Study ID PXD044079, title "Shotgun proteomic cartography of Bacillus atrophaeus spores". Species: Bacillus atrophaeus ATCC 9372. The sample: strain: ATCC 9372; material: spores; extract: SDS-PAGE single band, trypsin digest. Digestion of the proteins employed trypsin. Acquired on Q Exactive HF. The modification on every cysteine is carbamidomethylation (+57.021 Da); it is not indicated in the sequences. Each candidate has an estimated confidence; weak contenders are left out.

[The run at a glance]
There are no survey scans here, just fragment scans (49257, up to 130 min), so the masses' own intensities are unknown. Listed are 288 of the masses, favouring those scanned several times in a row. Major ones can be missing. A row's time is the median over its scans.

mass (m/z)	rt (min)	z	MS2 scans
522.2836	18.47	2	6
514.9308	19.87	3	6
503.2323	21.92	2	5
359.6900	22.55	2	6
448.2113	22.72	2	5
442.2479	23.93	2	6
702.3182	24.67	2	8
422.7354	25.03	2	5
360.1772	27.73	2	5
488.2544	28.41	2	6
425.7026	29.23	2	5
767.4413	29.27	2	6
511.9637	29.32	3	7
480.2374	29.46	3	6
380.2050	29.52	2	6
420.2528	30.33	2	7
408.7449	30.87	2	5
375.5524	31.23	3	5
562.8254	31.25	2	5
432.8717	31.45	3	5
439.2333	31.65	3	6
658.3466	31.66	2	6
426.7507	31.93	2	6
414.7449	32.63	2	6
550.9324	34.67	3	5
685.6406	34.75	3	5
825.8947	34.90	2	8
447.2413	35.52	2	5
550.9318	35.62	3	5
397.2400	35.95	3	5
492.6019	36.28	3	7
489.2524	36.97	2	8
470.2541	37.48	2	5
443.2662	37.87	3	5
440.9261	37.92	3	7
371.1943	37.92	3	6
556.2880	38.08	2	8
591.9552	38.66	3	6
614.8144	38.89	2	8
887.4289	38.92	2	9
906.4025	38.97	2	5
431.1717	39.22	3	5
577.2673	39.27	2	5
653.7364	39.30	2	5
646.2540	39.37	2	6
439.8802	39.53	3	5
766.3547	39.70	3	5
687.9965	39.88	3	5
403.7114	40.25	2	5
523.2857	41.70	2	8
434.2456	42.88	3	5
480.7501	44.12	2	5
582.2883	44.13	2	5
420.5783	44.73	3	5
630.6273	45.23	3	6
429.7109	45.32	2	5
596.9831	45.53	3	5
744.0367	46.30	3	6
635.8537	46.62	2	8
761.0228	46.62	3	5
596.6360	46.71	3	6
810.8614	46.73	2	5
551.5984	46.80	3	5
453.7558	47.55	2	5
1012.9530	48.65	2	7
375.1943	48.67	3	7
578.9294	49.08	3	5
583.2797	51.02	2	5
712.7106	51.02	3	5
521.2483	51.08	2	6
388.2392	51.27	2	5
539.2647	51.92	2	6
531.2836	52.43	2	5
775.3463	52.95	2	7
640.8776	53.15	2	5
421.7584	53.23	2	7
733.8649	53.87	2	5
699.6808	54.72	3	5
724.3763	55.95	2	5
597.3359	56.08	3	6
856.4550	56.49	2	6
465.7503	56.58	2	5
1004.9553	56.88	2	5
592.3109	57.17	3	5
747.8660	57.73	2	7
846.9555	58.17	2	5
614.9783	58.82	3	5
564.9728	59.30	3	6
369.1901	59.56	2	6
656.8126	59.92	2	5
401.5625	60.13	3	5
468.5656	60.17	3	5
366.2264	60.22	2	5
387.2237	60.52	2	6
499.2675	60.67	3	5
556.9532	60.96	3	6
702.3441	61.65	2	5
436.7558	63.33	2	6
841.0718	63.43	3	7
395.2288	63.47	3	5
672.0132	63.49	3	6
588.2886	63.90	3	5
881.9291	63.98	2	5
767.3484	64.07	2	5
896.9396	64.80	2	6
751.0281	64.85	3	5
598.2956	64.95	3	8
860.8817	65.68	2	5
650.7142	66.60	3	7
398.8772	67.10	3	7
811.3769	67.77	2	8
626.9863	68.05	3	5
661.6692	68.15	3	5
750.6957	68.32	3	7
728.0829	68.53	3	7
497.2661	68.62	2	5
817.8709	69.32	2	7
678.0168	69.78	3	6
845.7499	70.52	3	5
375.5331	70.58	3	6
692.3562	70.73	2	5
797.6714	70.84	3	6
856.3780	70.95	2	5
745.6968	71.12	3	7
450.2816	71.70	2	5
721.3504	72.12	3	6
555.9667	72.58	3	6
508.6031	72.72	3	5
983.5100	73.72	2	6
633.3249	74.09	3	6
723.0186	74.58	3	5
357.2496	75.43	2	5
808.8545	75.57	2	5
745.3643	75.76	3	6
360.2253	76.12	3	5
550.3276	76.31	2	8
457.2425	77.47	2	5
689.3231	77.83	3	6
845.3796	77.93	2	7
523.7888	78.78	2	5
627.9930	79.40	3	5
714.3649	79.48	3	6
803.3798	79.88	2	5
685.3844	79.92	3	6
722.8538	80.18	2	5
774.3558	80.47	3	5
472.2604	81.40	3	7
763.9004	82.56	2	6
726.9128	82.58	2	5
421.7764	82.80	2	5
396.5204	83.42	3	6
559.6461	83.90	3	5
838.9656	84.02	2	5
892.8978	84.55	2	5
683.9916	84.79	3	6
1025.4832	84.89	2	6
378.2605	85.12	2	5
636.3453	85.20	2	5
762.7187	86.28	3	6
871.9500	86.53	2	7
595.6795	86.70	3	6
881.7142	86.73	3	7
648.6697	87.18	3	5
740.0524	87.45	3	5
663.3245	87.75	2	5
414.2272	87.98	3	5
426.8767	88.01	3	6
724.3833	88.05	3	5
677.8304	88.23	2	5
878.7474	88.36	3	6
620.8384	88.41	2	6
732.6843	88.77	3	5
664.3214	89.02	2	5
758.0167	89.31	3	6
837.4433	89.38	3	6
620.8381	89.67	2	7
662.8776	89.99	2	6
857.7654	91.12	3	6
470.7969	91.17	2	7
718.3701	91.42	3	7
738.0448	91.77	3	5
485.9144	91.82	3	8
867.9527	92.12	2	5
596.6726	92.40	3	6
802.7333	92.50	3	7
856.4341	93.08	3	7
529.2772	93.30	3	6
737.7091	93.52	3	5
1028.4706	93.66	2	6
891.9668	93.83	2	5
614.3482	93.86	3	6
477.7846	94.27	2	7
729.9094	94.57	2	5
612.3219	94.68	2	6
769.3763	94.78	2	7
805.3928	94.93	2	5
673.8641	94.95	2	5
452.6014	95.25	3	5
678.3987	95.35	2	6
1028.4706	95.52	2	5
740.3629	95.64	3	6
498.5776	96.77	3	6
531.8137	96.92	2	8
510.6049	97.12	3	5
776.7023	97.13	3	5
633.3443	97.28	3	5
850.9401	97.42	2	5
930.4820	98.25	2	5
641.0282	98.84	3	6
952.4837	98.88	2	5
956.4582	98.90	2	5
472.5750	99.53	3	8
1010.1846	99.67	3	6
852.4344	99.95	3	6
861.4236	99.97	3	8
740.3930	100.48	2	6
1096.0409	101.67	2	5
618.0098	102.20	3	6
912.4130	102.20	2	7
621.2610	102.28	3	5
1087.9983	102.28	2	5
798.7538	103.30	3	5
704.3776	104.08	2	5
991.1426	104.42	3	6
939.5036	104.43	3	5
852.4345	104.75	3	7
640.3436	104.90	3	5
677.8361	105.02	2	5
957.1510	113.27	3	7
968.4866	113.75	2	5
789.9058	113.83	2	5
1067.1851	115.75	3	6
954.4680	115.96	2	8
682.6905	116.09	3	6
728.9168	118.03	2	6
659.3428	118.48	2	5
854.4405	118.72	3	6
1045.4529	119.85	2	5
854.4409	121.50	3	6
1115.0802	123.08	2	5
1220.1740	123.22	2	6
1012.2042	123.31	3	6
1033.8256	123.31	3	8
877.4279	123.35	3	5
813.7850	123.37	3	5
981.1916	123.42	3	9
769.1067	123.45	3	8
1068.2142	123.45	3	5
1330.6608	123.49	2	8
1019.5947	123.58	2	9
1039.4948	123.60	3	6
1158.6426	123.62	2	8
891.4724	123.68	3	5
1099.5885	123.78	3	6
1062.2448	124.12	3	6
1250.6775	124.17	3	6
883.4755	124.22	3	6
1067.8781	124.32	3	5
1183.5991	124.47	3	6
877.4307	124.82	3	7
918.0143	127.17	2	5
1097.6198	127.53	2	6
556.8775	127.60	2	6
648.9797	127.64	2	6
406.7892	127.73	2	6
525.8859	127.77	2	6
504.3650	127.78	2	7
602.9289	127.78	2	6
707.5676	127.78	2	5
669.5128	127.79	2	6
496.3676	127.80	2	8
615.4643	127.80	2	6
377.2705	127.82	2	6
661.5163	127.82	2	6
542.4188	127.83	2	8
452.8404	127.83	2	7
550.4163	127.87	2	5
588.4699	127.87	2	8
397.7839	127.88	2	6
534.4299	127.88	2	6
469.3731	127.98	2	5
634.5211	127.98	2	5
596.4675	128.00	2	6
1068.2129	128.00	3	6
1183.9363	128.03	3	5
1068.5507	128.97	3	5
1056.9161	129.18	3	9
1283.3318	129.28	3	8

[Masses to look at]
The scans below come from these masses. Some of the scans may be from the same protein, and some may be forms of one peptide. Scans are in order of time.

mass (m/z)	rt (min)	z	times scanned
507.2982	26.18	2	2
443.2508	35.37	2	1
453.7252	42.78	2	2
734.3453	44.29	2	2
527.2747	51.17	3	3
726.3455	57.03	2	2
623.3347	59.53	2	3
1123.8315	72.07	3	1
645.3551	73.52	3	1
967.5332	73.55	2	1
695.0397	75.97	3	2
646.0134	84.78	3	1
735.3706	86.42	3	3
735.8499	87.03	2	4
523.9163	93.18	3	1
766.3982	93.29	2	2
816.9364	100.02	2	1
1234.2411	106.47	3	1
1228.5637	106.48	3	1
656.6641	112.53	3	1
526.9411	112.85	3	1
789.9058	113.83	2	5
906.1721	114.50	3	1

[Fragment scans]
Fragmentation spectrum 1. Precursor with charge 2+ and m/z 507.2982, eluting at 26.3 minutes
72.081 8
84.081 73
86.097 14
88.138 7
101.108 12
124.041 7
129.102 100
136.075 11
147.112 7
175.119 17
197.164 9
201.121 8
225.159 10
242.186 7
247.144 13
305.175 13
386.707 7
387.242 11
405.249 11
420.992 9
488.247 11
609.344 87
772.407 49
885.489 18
Putative peptide: KLYPSIHR
How sure: 99%
Source protein: Glucose-6-phosphate 1-dehydrogenase (zwf, A0ABN3ZDJ3)
Peak labels: 84.081 [immonium K-17], 86.097 [immonium L/I], 101.108 [a1], 136.075 [immonium Y], 175.119 [y1], 201.121 [SI internal], 225.159 [b2-17], 242.186 [b2], 305.175 [y5^2], 386.707 [y6^2], 387.242 [b3-18], 405.249 [b3], 609.344 [y5], 772.407 [y6], 885.489 [y7]

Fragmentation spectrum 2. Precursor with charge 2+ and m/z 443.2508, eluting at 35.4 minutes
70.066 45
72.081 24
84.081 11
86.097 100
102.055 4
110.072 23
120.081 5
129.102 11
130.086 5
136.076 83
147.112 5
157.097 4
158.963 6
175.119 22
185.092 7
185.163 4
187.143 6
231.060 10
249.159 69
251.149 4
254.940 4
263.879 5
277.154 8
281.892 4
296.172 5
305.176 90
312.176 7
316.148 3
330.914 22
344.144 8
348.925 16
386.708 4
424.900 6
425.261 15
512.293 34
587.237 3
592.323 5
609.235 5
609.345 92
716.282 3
Against scan 1, the neutral mass is about 128.09 Da lighter. The peaks in common include scan 1's y1, y5, y5^2 and y6^2. Shifted by that mass: that scan's b3 to 277.154 (b2 here).
Putative peptide: LYPSIHR
How sure: 99%
Source protein: Glucose-6-phosphate 1-dehydrogenase (zwf, A0ABN3ZDJ3)
Peak labels: 70.066 [immonium P], 86.097 [immonium L/I], 110.072 [immonium H], 136.076 [immonium Y], 157.097 [PS-28 internal], 175.119 [y1], 185.092 [PS internal], 249.159 [a2], 251.149 [IH internal], 277.154 [b2], 296.172 [y5-18^2], 305.176 [y5^2], 312.176 [y2], 386.708 [y6^2], 425.261 [y3], 512.293 [y4], 592.323 [y5-17], 609.345 [y5]

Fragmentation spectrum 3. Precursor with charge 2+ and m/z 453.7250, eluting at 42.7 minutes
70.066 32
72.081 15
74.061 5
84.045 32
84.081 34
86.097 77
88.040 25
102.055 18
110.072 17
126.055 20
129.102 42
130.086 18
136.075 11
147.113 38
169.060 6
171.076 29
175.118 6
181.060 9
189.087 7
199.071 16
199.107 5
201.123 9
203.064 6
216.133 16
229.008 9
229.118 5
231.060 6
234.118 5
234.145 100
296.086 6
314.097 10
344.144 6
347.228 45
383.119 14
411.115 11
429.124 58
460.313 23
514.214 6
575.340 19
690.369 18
Putative peptide: ESDDLLSK
How sure: 99%
Source protein: Glucose-6-phosphate 1-dehydrogenase (zwf, A0ABN3ZDJ3)
Peak labels: 84.045 [immonium E-18], 84.081 [immonium K-17], 86.097 [immonium L/I], 88.040 [immonium D], 102.055 [a1], 129.102 [y1-18], 130.086 [y1-17], 147.113 [y1], 189.087 [a2], 199.071 [b2-18], 201.123 [LS internal], 203.064 [SD internal], 216.133 [y2-18], 229.118 [DL internal], 231.060 [DD internal], 234.145 [y2], 314.097 [b3-18], 344.144 [DDL internal], 347.228 [y3], 429.124 [b4-18], 460.313 [y4], 575.340 [y5], 690.369 [y6]

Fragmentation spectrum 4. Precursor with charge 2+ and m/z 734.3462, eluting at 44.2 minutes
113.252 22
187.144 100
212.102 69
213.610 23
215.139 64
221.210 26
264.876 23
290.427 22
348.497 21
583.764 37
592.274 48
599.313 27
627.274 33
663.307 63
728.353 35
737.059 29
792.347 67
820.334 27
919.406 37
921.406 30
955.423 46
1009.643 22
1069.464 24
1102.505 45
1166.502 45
Putative peptide: TLSPNYEAGSM[+15.9949]GPK
How sure: 99%
Source protein: Glucose-6-phosphate 1-dehydrogenase (zwf, A0ABN3ZDJ3)
Peak labels: 187.144 [a2], 212.102 [PN internal], 215.139 [b2], 583.764 [y11^2], 592.274 [y6], 599.313 [y7-64], 627.274 [y12^2], 663.307 [y7], 728.353 [y8-64], 792.347 [y8], 955.423 [y9], 1069.464 [y10], 1102.505 [y11-64], 1166.502 [y11]

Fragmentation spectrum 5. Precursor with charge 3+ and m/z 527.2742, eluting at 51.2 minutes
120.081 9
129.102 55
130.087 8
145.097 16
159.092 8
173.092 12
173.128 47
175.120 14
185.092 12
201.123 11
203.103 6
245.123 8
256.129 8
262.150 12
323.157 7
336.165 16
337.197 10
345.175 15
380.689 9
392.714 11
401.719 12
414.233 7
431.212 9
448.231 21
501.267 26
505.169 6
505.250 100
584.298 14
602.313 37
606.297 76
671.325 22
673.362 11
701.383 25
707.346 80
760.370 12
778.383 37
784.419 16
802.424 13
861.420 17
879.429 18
Putative peptide: SLKSEGVTATTGWSR
How sure: 99%
Source protein: Glucose-6-phosphate 1-dehydrogenase (zwf, A0ABN3ZDJ3)
Peak labels: 145.097 [TA-28 internal], 159.092 [immonium W], 173.092 [TA internal], 173.128 [a2], 175.120 [y1], 185.092 [TT-18 internal], 201.123 [b2], 203.103 [TT internal], 245.123 [y2-17], 262.150 [y2], 345.175 [y6-18^2], 380.689 [y7-18^2], 392.714 [b8-18^2], 401.719 [b8^2], 448.231 [y3], 505.250 [y4], 584.298 [b6-18], 602.313 [b6], 606.297 [y5], 701.383 [b7], 707.346 [y6], 760.370 [y7-18], 778.383 [y7], 784.419 [b8-18], 802.424 [b8], 861.420 [y8-18], 879.429 [y8]

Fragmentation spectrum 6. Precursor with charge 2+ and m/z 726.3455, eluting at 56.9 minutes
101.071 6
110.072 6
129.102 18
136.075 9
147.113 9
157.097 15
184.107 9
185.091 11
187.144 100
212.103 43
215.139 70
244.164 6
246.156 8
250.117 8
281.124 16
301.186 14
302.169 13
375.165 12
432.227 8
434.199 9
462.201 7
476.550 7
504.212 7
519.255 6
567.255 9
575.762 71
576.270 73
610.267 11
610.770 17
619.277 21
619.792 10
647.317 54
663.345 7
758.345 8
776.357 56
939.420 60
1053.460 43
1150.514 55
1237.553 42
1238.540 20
Against scan 4, the neutral mass is about 16.00 Da lighter. Shared peaks include that scan's b2. Shifted by that mass: that scan's y6 to 576.270, y7 to 647.317, y8 to 776.357, y9 to 939.420, y10 to 1053.460.
Putative peptide: TLSPNYEAGSMGPK
How sure: 99%
Source protein: Glucose-6-phosphate 1-dehydrogenase (zwf, A0ABN3ZDJ3)
Peak labels: 129.102 [y1-18], 136.075 [immonium Y], 147.113 [y1], 157.097 [SP-28 internal], 184.107 [PN-28 internal], 185.091 [SP internal], 187.144 [a2], 212.103 [PN internal], 215.139 [b2], 244.164 [y2], 301.186 [y3], 302.169 [b3], 375.165 [PNY internal], 432.227 [y4], 519.255 [y5], 567.255 [y11-17^2], 575.762 [y11^2], 576.270 [y6], 610.267 [y12-18^2], 610.770 [y12-17^2], 619.277 [y12^2], 647.317 [y7], 758.345 [y8-18], 776.357 [y8], 939.420 [y9], 1053.460 [y10], 1150.514 [y11], 1237.553 [y12]

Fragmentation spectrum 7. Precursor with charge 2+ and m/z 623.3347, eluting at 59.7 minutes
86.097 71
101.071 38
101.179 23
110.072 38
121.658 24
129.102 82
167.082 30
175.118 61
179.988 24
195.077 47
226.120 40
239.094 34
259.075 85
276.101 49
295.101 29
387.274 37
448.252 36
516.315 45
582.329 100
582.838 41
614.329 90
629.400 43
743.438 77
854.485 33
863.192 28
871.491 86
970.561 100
Putative peptide: QM[+15.9949]VQNIEVIR
How sure: 99%
Source protein: Glucose-6-phosphate 1-dehydrogenase (zwf, A0ABN3ZDJ3)
Peak labels: 86.097 [immonium L/I], 101.071 [a1], 175.118 [y1], 259.075 [b2-17], 276.101 [b2], 387.274 [y3], 516.315 [y4], 614.329 [parent-18^2], 629.400 [y5], 743.438 [y6], 854.485 [y7-17], 871.491 [y7], 970.561 [y8]

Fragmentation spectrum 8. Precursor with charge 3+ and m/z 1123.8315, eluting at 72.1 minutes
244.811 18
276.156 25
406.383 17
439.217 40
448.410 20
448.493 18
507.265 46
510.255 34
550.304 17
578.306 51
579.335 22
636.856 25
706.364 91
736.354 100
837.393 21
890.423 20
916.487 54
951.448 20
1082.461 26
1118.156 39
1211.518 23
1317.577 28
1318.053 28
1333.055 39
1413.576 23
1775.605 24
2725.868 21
Putative peptide: LGGAAHAQPIKLDYCSNCSDEMNTPEAYEK
How sure: 99%
Source protein: Glucose-6-phosphate 1-dehydrogenase (zwf, A0ABN3ZDJ3)
Peak labels: 276.156 [y2], 439.217 [y3], 507.265 [b6], 510.255 [y4], 550.304 [a7], 578.306 [b7], 579.335 [b12^2], 636.856 [b13^2], 706.364 [b8], 736.354 [y6], 837.393 [y7], 890.423 [b17-17^2], 916.487 [b10], 951.448 [y8], 1082.461 [y9], 1118.156 [parent-17^3], 1211.518 [y10], 1317.577 [b24^2], 1413.576 [y12]

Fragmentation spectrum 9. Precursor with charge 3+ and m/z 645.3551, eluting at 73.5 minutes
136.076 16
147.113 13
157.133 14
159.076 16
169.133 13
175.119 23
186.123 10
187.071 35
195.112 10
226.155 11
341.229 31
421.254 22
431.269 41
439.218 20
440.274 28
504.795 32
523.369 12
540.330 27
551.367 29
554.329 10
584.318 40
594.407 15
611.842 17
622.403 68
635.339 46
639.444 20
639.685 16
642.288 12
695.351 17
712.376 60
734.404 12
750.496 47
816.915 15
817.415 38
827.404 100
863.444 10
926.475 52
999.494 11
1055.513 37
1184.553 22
Putative peptide: ALRPIAKEEVDQYFVR
How sure: 99%
Source protein: Glucose-6-phosphate 1-dehydrogenase (zwf, A0ABN3ZDJ3)
Peak labels: 136.076 [immonium Y], 157.133 [a2], 175.119 [y1], 341.229 [b3], 421.254 [y3], 431.269 [b8-18^2], 440.274 [b8^2], 504.795 [b9^2], 523.369 [a5], 551.367 [b5], 554.329 [b10^2], 584.318 [y4], 594.407 [a6], 611.842 [b11^2], 622.403 [b6], 639.685 [parent-17^3], 695.351 [y5-17], 712.376 [y5], 750.496 [b7], 827.404 [y6], 926.475 [y7], 1055.513 [y8], 1184.553 [y9]
Likely also present: GELPKDWDKEVPVYEK [z=3] - 147.113 [y1], 187.071 [b2], 439.218 [y3], 635.339 [y5], 734.404 [y6], 863.444 [y7]

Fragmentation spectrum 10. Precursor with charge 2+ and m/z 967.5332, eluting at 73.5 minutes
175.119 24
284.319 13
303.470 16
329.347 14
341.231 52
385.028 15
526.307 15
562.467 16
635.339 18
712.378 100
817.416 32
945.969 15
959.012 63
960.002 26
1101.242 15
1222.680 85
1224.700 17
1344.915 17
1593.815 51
Same neutral mass as scan 9, in a different charge state and at about the same time. Recurring here: that scan's b3, y1 and y5.
Putative peptide: ALRPIAKEEVDQYFVR
How sure: 60%
Other candidates: another sequence or form 40%
Source protein: Glucose-6-phosphate 1-dehydrogenase (zwf, A0ABN3ZDJ3), if the peptide is right
Peak labels: 175.119 [y1], 341.231 [b3], 712.378 [y5], 959.012 [parent-17^2], 1222.680 [b11], 1593.815 [y13]

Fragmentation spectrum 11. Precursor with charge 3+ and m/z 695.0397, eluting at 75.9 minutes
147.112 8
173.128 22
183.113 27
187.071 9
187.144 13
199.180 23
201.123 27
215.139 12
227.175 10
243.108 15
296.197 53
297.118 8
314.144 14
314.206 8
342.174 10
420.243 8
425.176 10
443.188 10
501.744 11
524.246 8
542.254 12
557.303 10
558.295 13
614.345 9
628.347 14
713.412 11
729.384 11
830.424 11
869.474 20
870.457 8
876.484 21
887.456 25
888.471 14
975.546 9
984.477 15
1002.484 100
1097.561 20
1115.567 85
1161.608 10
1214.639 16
Putative peptide: no confident match

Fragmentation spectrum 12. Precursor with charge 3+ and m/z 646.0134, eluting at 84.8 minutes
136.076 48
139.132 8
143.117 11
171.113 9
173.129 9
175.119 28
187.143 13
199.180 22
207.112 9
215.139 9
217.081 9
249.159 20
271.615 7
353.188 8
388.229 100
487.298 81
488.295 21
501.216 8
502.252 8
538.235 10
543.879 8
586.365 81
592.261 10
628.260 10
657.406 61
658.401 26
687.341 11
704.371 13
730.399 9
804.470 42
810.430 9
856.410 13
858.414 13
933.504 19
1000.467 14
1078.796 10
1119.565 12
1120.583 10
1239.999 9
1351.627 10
Putative peptide: LYKNGQIGEEFAVVGVGR
How sure: 99%
Source protein: Glucose-6-phosphate 1-dehydrogenase (zwf, A0ABN3ZDJ3)
Peak labels: 136.076 [immonium Y], 143.117 [IG-28 internal], 171.113 [IG internal], 175.119 [y1], 249.159 [a2], 388.229 [y4], 487.298 [y5], 586.365 [y6], 657.406 [y7], 687.341 [b6-17], 704.371 [b6], 804.470 [y8], 933.504 [y9]

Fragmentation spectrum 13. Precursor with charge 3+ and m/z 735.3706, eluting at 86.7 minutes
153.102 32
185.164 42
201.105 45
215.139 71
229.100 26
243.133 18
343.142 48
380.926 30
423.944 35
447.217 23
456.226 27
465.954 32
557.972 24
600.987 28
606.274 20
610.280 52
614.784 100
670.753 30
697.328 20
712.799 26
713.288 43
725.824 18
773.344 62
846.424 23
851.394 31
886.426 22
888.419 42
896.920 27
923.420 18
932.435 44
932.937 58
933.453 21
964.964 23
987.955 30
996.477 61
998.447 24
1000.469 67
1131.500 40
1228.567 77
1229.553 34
Putative peptide: IVVEFKEIPM[+15.9949]N[+0.9840]LYYGNEK as its M+1 isotope
How sure: 35%
Other candidates: IVVEFKEIPM[+15.9949]NLYYGNEK as its M+2 isotope 25%; another sequence or form 40%
The extra dalton could be deamidation or an isotope peak.
Source protein: Glucose-6-phosphate 1-dehydrogenase (zwf, A0ABN3ZDJ3), if the peptide is right
Peak labels for the leading candidate: 185.164 [a2], 447.217 [y4], 610.280 [y5], 773.344 [y6], 886.426 [y7]

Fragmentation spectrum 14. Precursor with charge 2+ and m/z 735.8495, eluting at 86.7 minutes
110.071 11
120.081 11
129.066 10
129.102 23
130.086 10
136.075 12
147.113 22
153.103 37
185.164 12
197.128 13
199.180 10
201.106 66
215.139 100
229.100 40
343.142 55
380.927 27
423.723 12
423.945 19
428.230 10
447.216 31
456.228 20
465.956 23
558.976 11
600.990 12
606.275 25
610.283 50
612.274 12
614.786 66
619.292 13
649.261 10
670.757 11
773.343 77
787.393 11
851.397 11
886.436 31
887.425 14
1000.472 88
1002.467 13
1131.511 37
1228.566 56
Putative peptide: EIPMNLYYGNEK
How sure: 99%
Source protein: Glucose-6-phosphate 1-dehydrogenase (zwf, A0ABN3ZDJ3)
Peak labels: 129.102 [y1-18], 130.086 [y1-17], 136.075 [immonium Y], 147.113 [y1], 201.106 [PM-28 internal], 215.139 [a2], 229.100 [PM internal], 343.142 [PMN internal], 447.216 [y4], 456.228 [IPMN internal], 606.275 [y10-17^2], 610.283 [y5], 614.786 [y10^2], 619.292 [PMNLY internal], 773.343 [y6], 886.436 [y7], 1000.472 [y8], 1131.511 [y9], 1228.566 [y10]

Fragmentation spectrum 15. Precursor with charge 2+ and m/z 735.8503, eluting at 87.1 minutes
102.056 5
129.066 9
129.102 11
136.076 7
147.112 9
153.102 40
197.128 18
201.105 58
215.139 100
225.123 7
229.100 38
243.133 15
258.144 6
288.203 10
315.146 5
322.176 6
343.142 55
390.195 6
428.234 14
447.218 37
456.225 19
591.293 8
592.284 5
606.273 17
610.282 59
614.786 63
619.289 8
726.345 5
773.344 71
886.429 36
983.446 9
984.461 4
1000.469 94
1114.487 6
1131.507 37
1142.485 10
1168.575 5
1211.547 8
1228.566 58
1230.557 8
The same precursor as scan 14 and at about the same time. Shared peaks include scan 14's y4, y5, y6, y7, y8, y9, y10 and y10^2.
Putative peptide: EIPMNLYYGNEK
How sure: 99%
Source protein: Glucose-6-phosphate 1-dehydrogenase (zwf, A0ABN3ZDJ3)
Peak labels: 102.056 [a1], 129.102 [y1-18], 136.076 [immonium Y], 147.112 [y1], 201.105 [PM-28 internal], 215.139 [a2], 225.123 [b2-18], 229.100 [PM internal], 243.133 [b2], 258.144 [y2-18], 322.176 [b3-18], 343.142 [PMN internal], 390.195 [y3], 447.218 [y4], 456.225 [IPMN internal], 606.273 [y10-17^2], 610.282 [y5], 614.786 [y10^2], 619.289 [PMNLY internal], 773.344 [y6], 886.429 [y7], 983.446 [y8-17], 1000.469 [y8], 1114.487 [y9-17], 1131.507 [y9], 1211.547 [y10-17], 1228.566 [y10]

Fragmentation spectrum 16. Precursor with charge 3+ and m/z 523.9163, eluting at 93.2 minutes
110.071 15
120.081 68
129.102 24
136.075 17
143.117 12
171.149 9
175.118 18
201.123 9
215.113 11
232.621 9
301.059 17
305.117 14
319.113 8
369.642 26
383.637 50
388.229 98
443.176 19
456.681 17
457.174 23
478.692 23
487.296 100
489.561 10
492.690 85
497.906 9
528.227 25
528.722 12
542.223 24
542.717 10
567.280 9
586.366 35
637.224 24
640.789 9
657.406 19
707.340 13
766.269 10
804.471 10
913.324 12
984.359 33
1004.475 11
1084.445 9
Compared with scan 12, this peptide measures about 366.29 Da lighter. Recurring here: that scan's y1, y4, y5, y6, y7 and y8.
Putative peptide: NGQIGEEFAVVGVGR + a calcium ion in place of two protons (+37.947 Da) (site open)
How sure: 90%
Source protein: Glucose-6-phosphate 1-dehydrogenase (zwf, A0ABN3ZDJ3)
Peak labels: 120.081 [immonium F], 175.118 [y1], 215.113 [y2-17], 388.229 [y4], 487.296 [y5], 586.366 [y6], 637.224 [b6], 657.406 [y7], 766.269 [b7], 804.471 [y8], 913.324 [b8]

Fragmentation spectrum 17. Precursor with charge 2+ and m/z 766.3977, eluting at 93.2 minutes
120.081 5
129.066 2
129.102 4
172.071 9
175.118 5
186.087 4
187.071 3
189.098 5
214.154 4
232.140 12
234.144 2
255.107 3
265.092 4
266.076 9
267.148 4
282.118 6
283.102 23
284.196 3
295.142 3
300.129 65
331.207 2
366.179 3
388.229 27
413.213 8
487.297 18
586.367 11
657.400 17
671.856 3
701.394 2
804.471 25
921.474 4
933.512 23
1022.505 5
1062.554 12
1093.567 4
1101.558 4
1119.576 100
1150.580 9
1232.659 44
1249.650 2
Compared with scan 16, the neutral mass is about 37.95 Da lighter. Recurring here: that scan's y1, y4, y5, y6, y7 and y8.
Putative peptide: NGQIGEEFAVVGVGR
How sure: 99%
Source protein: Glucose-6-phosphate 1-dehydrogenase (zwf, A0ABN3ZDJ3)
Peak labels: 120.081 [immonium F], 172.071 [b2], 175.118 [y1], 186.087 [GQ internal], 187.071 [GE internal], 232.140 [y2], 282.118 [b3-18], 283.102 [b3-17], 300.129 [b3], 331.207 [y3], 388.229 [y4], 413.213 [b4], 487.297 [y5], 586.367 [y6], 657.400 [y7], 671.856 [y13-18^2], 804.471 [y8], 933.512 [y9], 1062.554 [y10], 1101.558 [y11-18], 1119.576 [y11], 1232.659 [y12]

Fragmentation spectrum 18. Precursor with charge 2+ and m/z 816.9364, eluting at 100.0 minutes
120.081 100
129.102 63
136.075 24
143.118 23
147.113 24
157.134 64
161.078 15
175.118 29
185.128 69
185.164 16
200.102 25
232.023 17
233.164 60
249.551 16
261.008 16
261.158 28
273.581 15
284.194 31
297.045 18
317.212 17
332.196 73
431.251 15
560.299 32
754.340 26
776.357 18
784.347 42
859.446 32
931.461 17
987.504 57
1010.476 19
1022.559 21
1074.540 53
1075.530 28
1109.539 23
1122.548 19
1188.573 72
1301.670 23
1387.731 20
Putative peptide: AIFLNSGAEAVENAVK
How sure: 99%
Source protein: (S)-3-amino-2-methylpropionate transaminase (BATR1942_20660, A0ABM5M4F6)
Peak labels: 120.081 [immonium F], 129.102 [y1-18], 147.113 [y1], 157.134 [a2], 185.128 [b2], 233.164 [IF-28 internal], 261.158 [IF internal], 317.212 [y3], 332.196 [b3], 431.251 [y4], 560.299 [y5], 859.446 [y8], 987.504 [y10], 1074.540 [y11], 1188.573 [y12], 1301.670 [y13]

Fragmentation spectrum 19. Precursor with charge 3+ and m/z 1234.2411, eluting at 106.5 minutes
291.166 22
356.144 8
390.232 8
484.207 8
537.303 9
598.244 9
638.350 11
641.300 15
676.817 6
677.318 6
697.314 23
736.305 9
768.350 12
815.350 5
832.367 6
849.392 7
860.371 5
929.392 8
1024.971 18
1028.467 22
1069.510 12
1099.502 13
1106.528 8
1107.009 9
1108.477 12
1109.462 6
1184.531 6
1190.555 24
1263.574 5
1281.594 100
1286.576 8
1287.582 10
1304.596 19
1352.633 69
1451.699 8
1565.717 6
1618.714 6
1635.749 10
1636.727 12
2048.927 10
Putative peptide: GQYQAGMIDGSPVP[+15.9949]AYPEEQNVAPDSNTETFVSGK as its M+1 isotope
How sure: 70%
Other candidates: GQYQAGMIDGSP[+15.9949]VPAYPEEQNVAPDSNTETFVSGK as its M+1 isotope 10%; GQYQAGMIDGSPVPAYP[+15.9949]EEQNVAPDSNTETFVSGK as its M+1 isotope 5%
Too few site-determining ions to place the modification firmly.
Source protein: Glucose-6-phosphate 1-dehydrogenase (zwf, A0ABN3ZDJ3)
Peak labels for the leading candidate: 291.166 [y3], 356.144 [PEE internal], 390.232 [y4], 537.303 [y5], 598.244 [PEEQN internal], 638.350 [y6], 641.300 [y12^2], 676.817 [y13^2], 677.318 [y13^2 isotope], 697.314 [PEEQNV internal], 736.305 [b7], 832.367 [b8-17], 849.392 [b8], 1024.971 [y19^2], 1069.510 [y10], 1108.477 [b11], 1184.531 [y11], 1263.574 [y12-18], 1281.594 [y12], 1286.576 [b13-18], 1287.582 [b13-17], 1304.596 [b13], 1352.633 [y13], 1451.699 [y14], 2048.927 [y19]

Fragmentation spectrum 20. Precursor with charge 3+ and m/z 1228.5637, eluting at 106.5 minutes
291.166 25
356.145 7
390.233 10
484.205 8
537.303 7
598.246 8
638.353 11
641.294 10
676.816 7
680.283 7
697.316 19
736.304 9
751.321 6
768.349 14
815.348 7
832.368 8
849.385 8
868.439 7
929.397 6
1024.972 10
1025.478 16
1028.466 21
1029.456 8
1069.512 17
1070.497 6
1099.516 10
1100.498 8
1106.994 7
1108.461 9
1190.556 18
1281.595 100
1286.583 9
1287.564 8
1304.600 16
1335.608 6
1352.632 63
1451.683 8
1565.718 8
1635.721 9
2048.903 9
Putative peptide: GQYQAGMIDGSPVPAYPEEQNVAPDSNTETFVSGK
How sure: 90%
Source protein: Glucose-6-phosphate 1-dehydrogenase (zwf, A0ABN3ZDJ3)
Peak labels: 291.166 [y3], 356.145 [PEE internal], 390.233 [y4], 484.205 [PEEQ internal], 537.303 [y5], 598.246 [PEEQN internal], 638.353 [y6], 641.294 [y12^2], 676.816 [y13^2], 697.316 [PEEQNV internal], 736.304 [b7], 832.368 [b8-17], 849.385 [b8], 868.439 [y8], 1024.972 [y19^2], 1025.478 [y19^2 isotope], 1069.512 [y10], 1108.461 [b11], 1190.556 [y22^2], 1281.595 [y12], 1286.583 [b13-18], 1287.564 [b13-17], 1304.600 [b13], 1335.608 [y13-17], 1352.632 [y13], 1451.683 [y14], 1565.718 [y15], 1635.721 [b16], 2048.903 [y19]

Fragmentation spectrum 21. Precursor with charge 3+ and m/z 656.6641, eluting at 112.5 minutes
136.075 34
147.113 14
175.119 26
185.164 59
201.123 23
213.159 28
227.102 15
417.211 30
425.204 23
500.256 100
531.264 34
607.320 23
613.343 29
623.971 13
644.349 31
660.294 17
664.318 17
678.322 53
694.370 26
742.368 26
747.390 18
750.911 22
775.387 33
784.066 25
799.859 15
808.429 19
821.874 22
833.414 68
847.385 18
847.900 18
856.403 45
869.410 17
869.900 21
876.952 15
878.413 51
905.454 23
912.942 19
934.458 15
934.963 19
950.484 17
Putative peptide: VLLDQLELTYEIPNNR with a calcium ion in place of two protons (+37.947 Da) (unlocalised)
How sure: 40%
Other candidates: another sequence or form 60%
Source protein: Glucose-6-phosphate 1-dehydrogenase (zwf, A0ABN3ZDJ3), if the peptide is right
Peak labels: 136.075 [immonium Y], 175.119 [y1], 185.164 [a2], 213.159 [b2], 500.256 [y4], 613.343 [y5], 821.874 [y13^2], 869.410 [y14-18^2], 869.900 [y14-17^2], 878.413 [y14^2], 905.454 [y7], 934.963 [y15^2]

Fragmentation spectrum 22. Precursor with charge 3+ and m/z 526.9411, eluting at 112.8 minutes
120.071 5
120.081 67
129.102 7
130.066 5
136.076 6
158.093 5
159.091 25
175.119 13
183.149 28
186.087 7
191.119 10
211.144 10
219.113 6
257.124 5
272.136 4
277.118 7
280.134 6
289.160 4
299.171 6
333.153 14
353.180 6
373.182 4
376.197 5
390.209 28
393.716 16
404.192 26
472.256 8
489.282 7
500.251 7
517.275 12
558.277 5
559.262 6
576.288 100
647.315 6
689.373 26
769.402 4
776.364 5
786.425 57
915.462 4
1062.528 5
Putative peptide: FANAIFEPLWTNR
How sure: 99%
Source protein: Glucose-6-phosphate 1-dehydrogenase (zwf, A0ABN3ZDJ3)
Peak labels: 120.081 [immonium F], 158.093 [y1-17], 159.091 [immonium W], 175.119 [y1], 183.149 [PL-28 internal], 186.087 [AN internal], 191.119 [a2], 211.144 [PL internal], 219.113 [b2], 257.124 [ANA internal], 272.136 [y2-17], 277.118 [FE internal], 280.134 [y4-17^2], 289.160 [y2], 299.171 [NAI internal], 333.153 [b3], 373.182 [y3-17], 376.197 [a4], 390.209 [y3], 393.716 [y6^2], 404.192 [b4], 489.282 [a5], 500.251 [b5-17], 517.275 [b5], 558.277 [y4-18], 559.262 [y4-17], 576.288 [y4], 647.315 [b6-17], 689.373 [y5], 769.402 [y6-17], 776.364 [b7-17], 786.425 [y6], 915.462 [y7], 1062.528 [y8]

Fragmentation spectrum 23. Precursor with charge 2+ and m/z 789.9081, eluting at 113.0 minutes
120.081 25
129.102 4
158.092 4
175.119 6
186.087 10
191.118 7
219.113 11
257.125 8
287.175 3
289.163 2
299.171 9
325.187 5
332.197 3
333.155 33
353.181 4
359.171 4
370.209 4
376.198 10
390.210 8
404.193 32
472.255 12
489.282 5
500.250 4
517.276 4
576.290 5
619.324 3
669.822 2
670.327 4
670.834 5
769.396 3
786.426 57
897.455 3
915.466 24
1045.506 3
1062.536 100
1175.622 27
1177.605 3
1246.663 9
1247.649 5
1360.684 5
The same neutral mass as scan 22, in a different charge state and at about the same time. Shared peaks include that scan's b5, y1, y2, y3, y4, y6, y7 and y8.
Putative peptide: FANAIFEPLWTNR
How sure: 99%
Source protein: Glucose-6-phosphate 1-dehydrogenase (zwf, A0ABN3ZDJ3)
Peak labels: 120.081 [immonium F], 158.092 [y1-17], 175.119 [y1], 186.087 [AN internal], 191.118 [a2], 219.113 [b2], 257.125 [ANA internal], 289.163 [y2], 299.171 [NAI internal], 332.197 [AIF internal], 333.155 [b3], 370.209 [ANAI internal], 376.198 [a4], 390.210 [y3], 404.193 [b4], 489.282 [a5], 500.250 [b5-17], 517.276 [b5], 576.290 [y4], 769.396 [y6-17], 786.426 [y6], 897.455 [y7-18], 915.466 [y7], 1045.506 [y8-17], 1062.536 [y8], 1175.622 [y9], 1246.663 [y10]

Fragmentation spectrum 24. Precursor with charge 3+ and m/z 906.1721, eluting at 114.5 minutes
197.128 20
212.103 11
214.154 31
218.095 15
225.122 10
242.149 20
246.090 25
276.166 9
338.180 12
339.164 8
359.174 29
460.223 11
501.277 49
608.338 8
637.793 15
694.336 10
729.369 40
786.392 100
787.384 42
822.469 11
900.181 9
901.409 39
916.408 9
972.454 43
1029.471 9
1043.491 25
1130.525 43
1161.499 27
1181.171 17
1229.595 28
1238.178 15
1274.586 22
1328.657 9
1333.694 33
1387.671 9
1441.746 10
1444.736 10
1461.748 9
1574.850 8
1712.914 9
Putative peptide: QINPNLLVIHIQPDEGITLYLNAK
How sure: 90%
Source protein: Glucose-6-phosphate 1-dehydrogenase (zwf, A0ABN3ZDJ3)
Peak labels: 214.154 [a2], 225.122 [b2-17], 242.149 [b2], 338.180 [b3-18], 339.164 [b3-17], 608.338 [y5], 822.469 [y7], 1238.178 [y22^2], 1333.694 [y12], 1444.736 [y13-17], 1461.748 [y13], 1574.850 [y14]

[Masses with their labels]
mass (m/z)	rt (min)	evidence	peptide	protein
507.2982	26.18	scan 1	KLYPSIHR	zwf
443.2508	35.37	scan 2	LYPSIHR	zwf
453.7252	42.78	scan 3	ESDDLLSK	zwf
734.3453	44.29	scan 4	TLSPNYEAGSM[+15.9949]GPK	zwf
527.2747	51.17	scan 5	SLKSEGVTATTGWSR	zwf
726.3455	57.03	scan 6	TLSPNYEAGSMGPK	zwf
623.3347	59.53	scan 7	QM[+15.9949]VQNIEVIR	zwf
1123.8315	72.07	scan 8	LGGAAHAQPIKLDYCSNCSDEMNTPEAYEK	zwf
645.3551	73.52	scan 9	ALRPIAKEEVDQYFVR	zwf
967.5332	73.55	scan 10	ALRPIAKEEVDQYFVR (uncertain)	zwf, if the peptide is right
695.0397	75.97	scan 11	unknown	-
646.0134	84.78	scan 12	LYKNGQIGEEFAVVGVGR	zwf
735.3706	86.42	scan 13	IVVEFKEIPM[+15.9949]N[+0.9840]LYYGNEK as its M+1 isotope (only a guess)	zwf, if the peptide is right
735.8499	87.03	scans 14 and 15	EIPMNLYYGNEK	zwf
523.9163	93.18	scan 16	NGQIGEEFAVVGVGR with a calcium ion in place of two protons (+37.947 Da) (unlocalised)	zwf
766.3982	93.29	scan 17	NGQIGEEFAVVGVGR	zwf
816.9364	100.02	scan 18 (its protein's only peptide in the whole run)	AIFLNSGAEAVENAVK	(S)-3-amino-2-methylpropionate transaminase (A0ABM5M4F6) (rests on one peptide)
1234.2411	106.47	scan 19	GQYQAGMIDGSPVP[+15.9949]AYPEEQNVAPDSNTETFVSGK as its M+1 isotope (site uncertain)	zwf
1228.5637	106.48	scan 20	GQYQAGMIDGSPVPAYPEEQNVAPDSNTETFVSGK	zwf
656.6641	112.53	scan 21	VLLDQLELTYEIPNNR, carrying a calcium ion in place of two protons (+37.947 Da) at an undetermined site (only a guess)	zwf, if the peptide is right
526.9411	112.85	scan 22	FANAIFEPLWTNR	zwf
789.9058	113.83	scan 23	FANAIFEPLWTNR	zwf
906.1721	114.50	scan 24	QINPNLLVIHIQPDEGITLYLNAK	zwf

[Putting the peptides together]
- Scans 1, 2, 3, 4, 5, 6, 7, 8, 9, 12, 14, 15, 16, 17, 19, 20, 22, 23 and 24: 14 peptides of Glucose-6-phosphate 1-dehydrogenase (zwf, A0ABN3ZDJ3). These scans cover residues 25-50, 131-145, 185-207, 273-323, 357-392, 394-423 and 461-482 of its 490 residues. Scans 10, 13 and 21 may belong here too.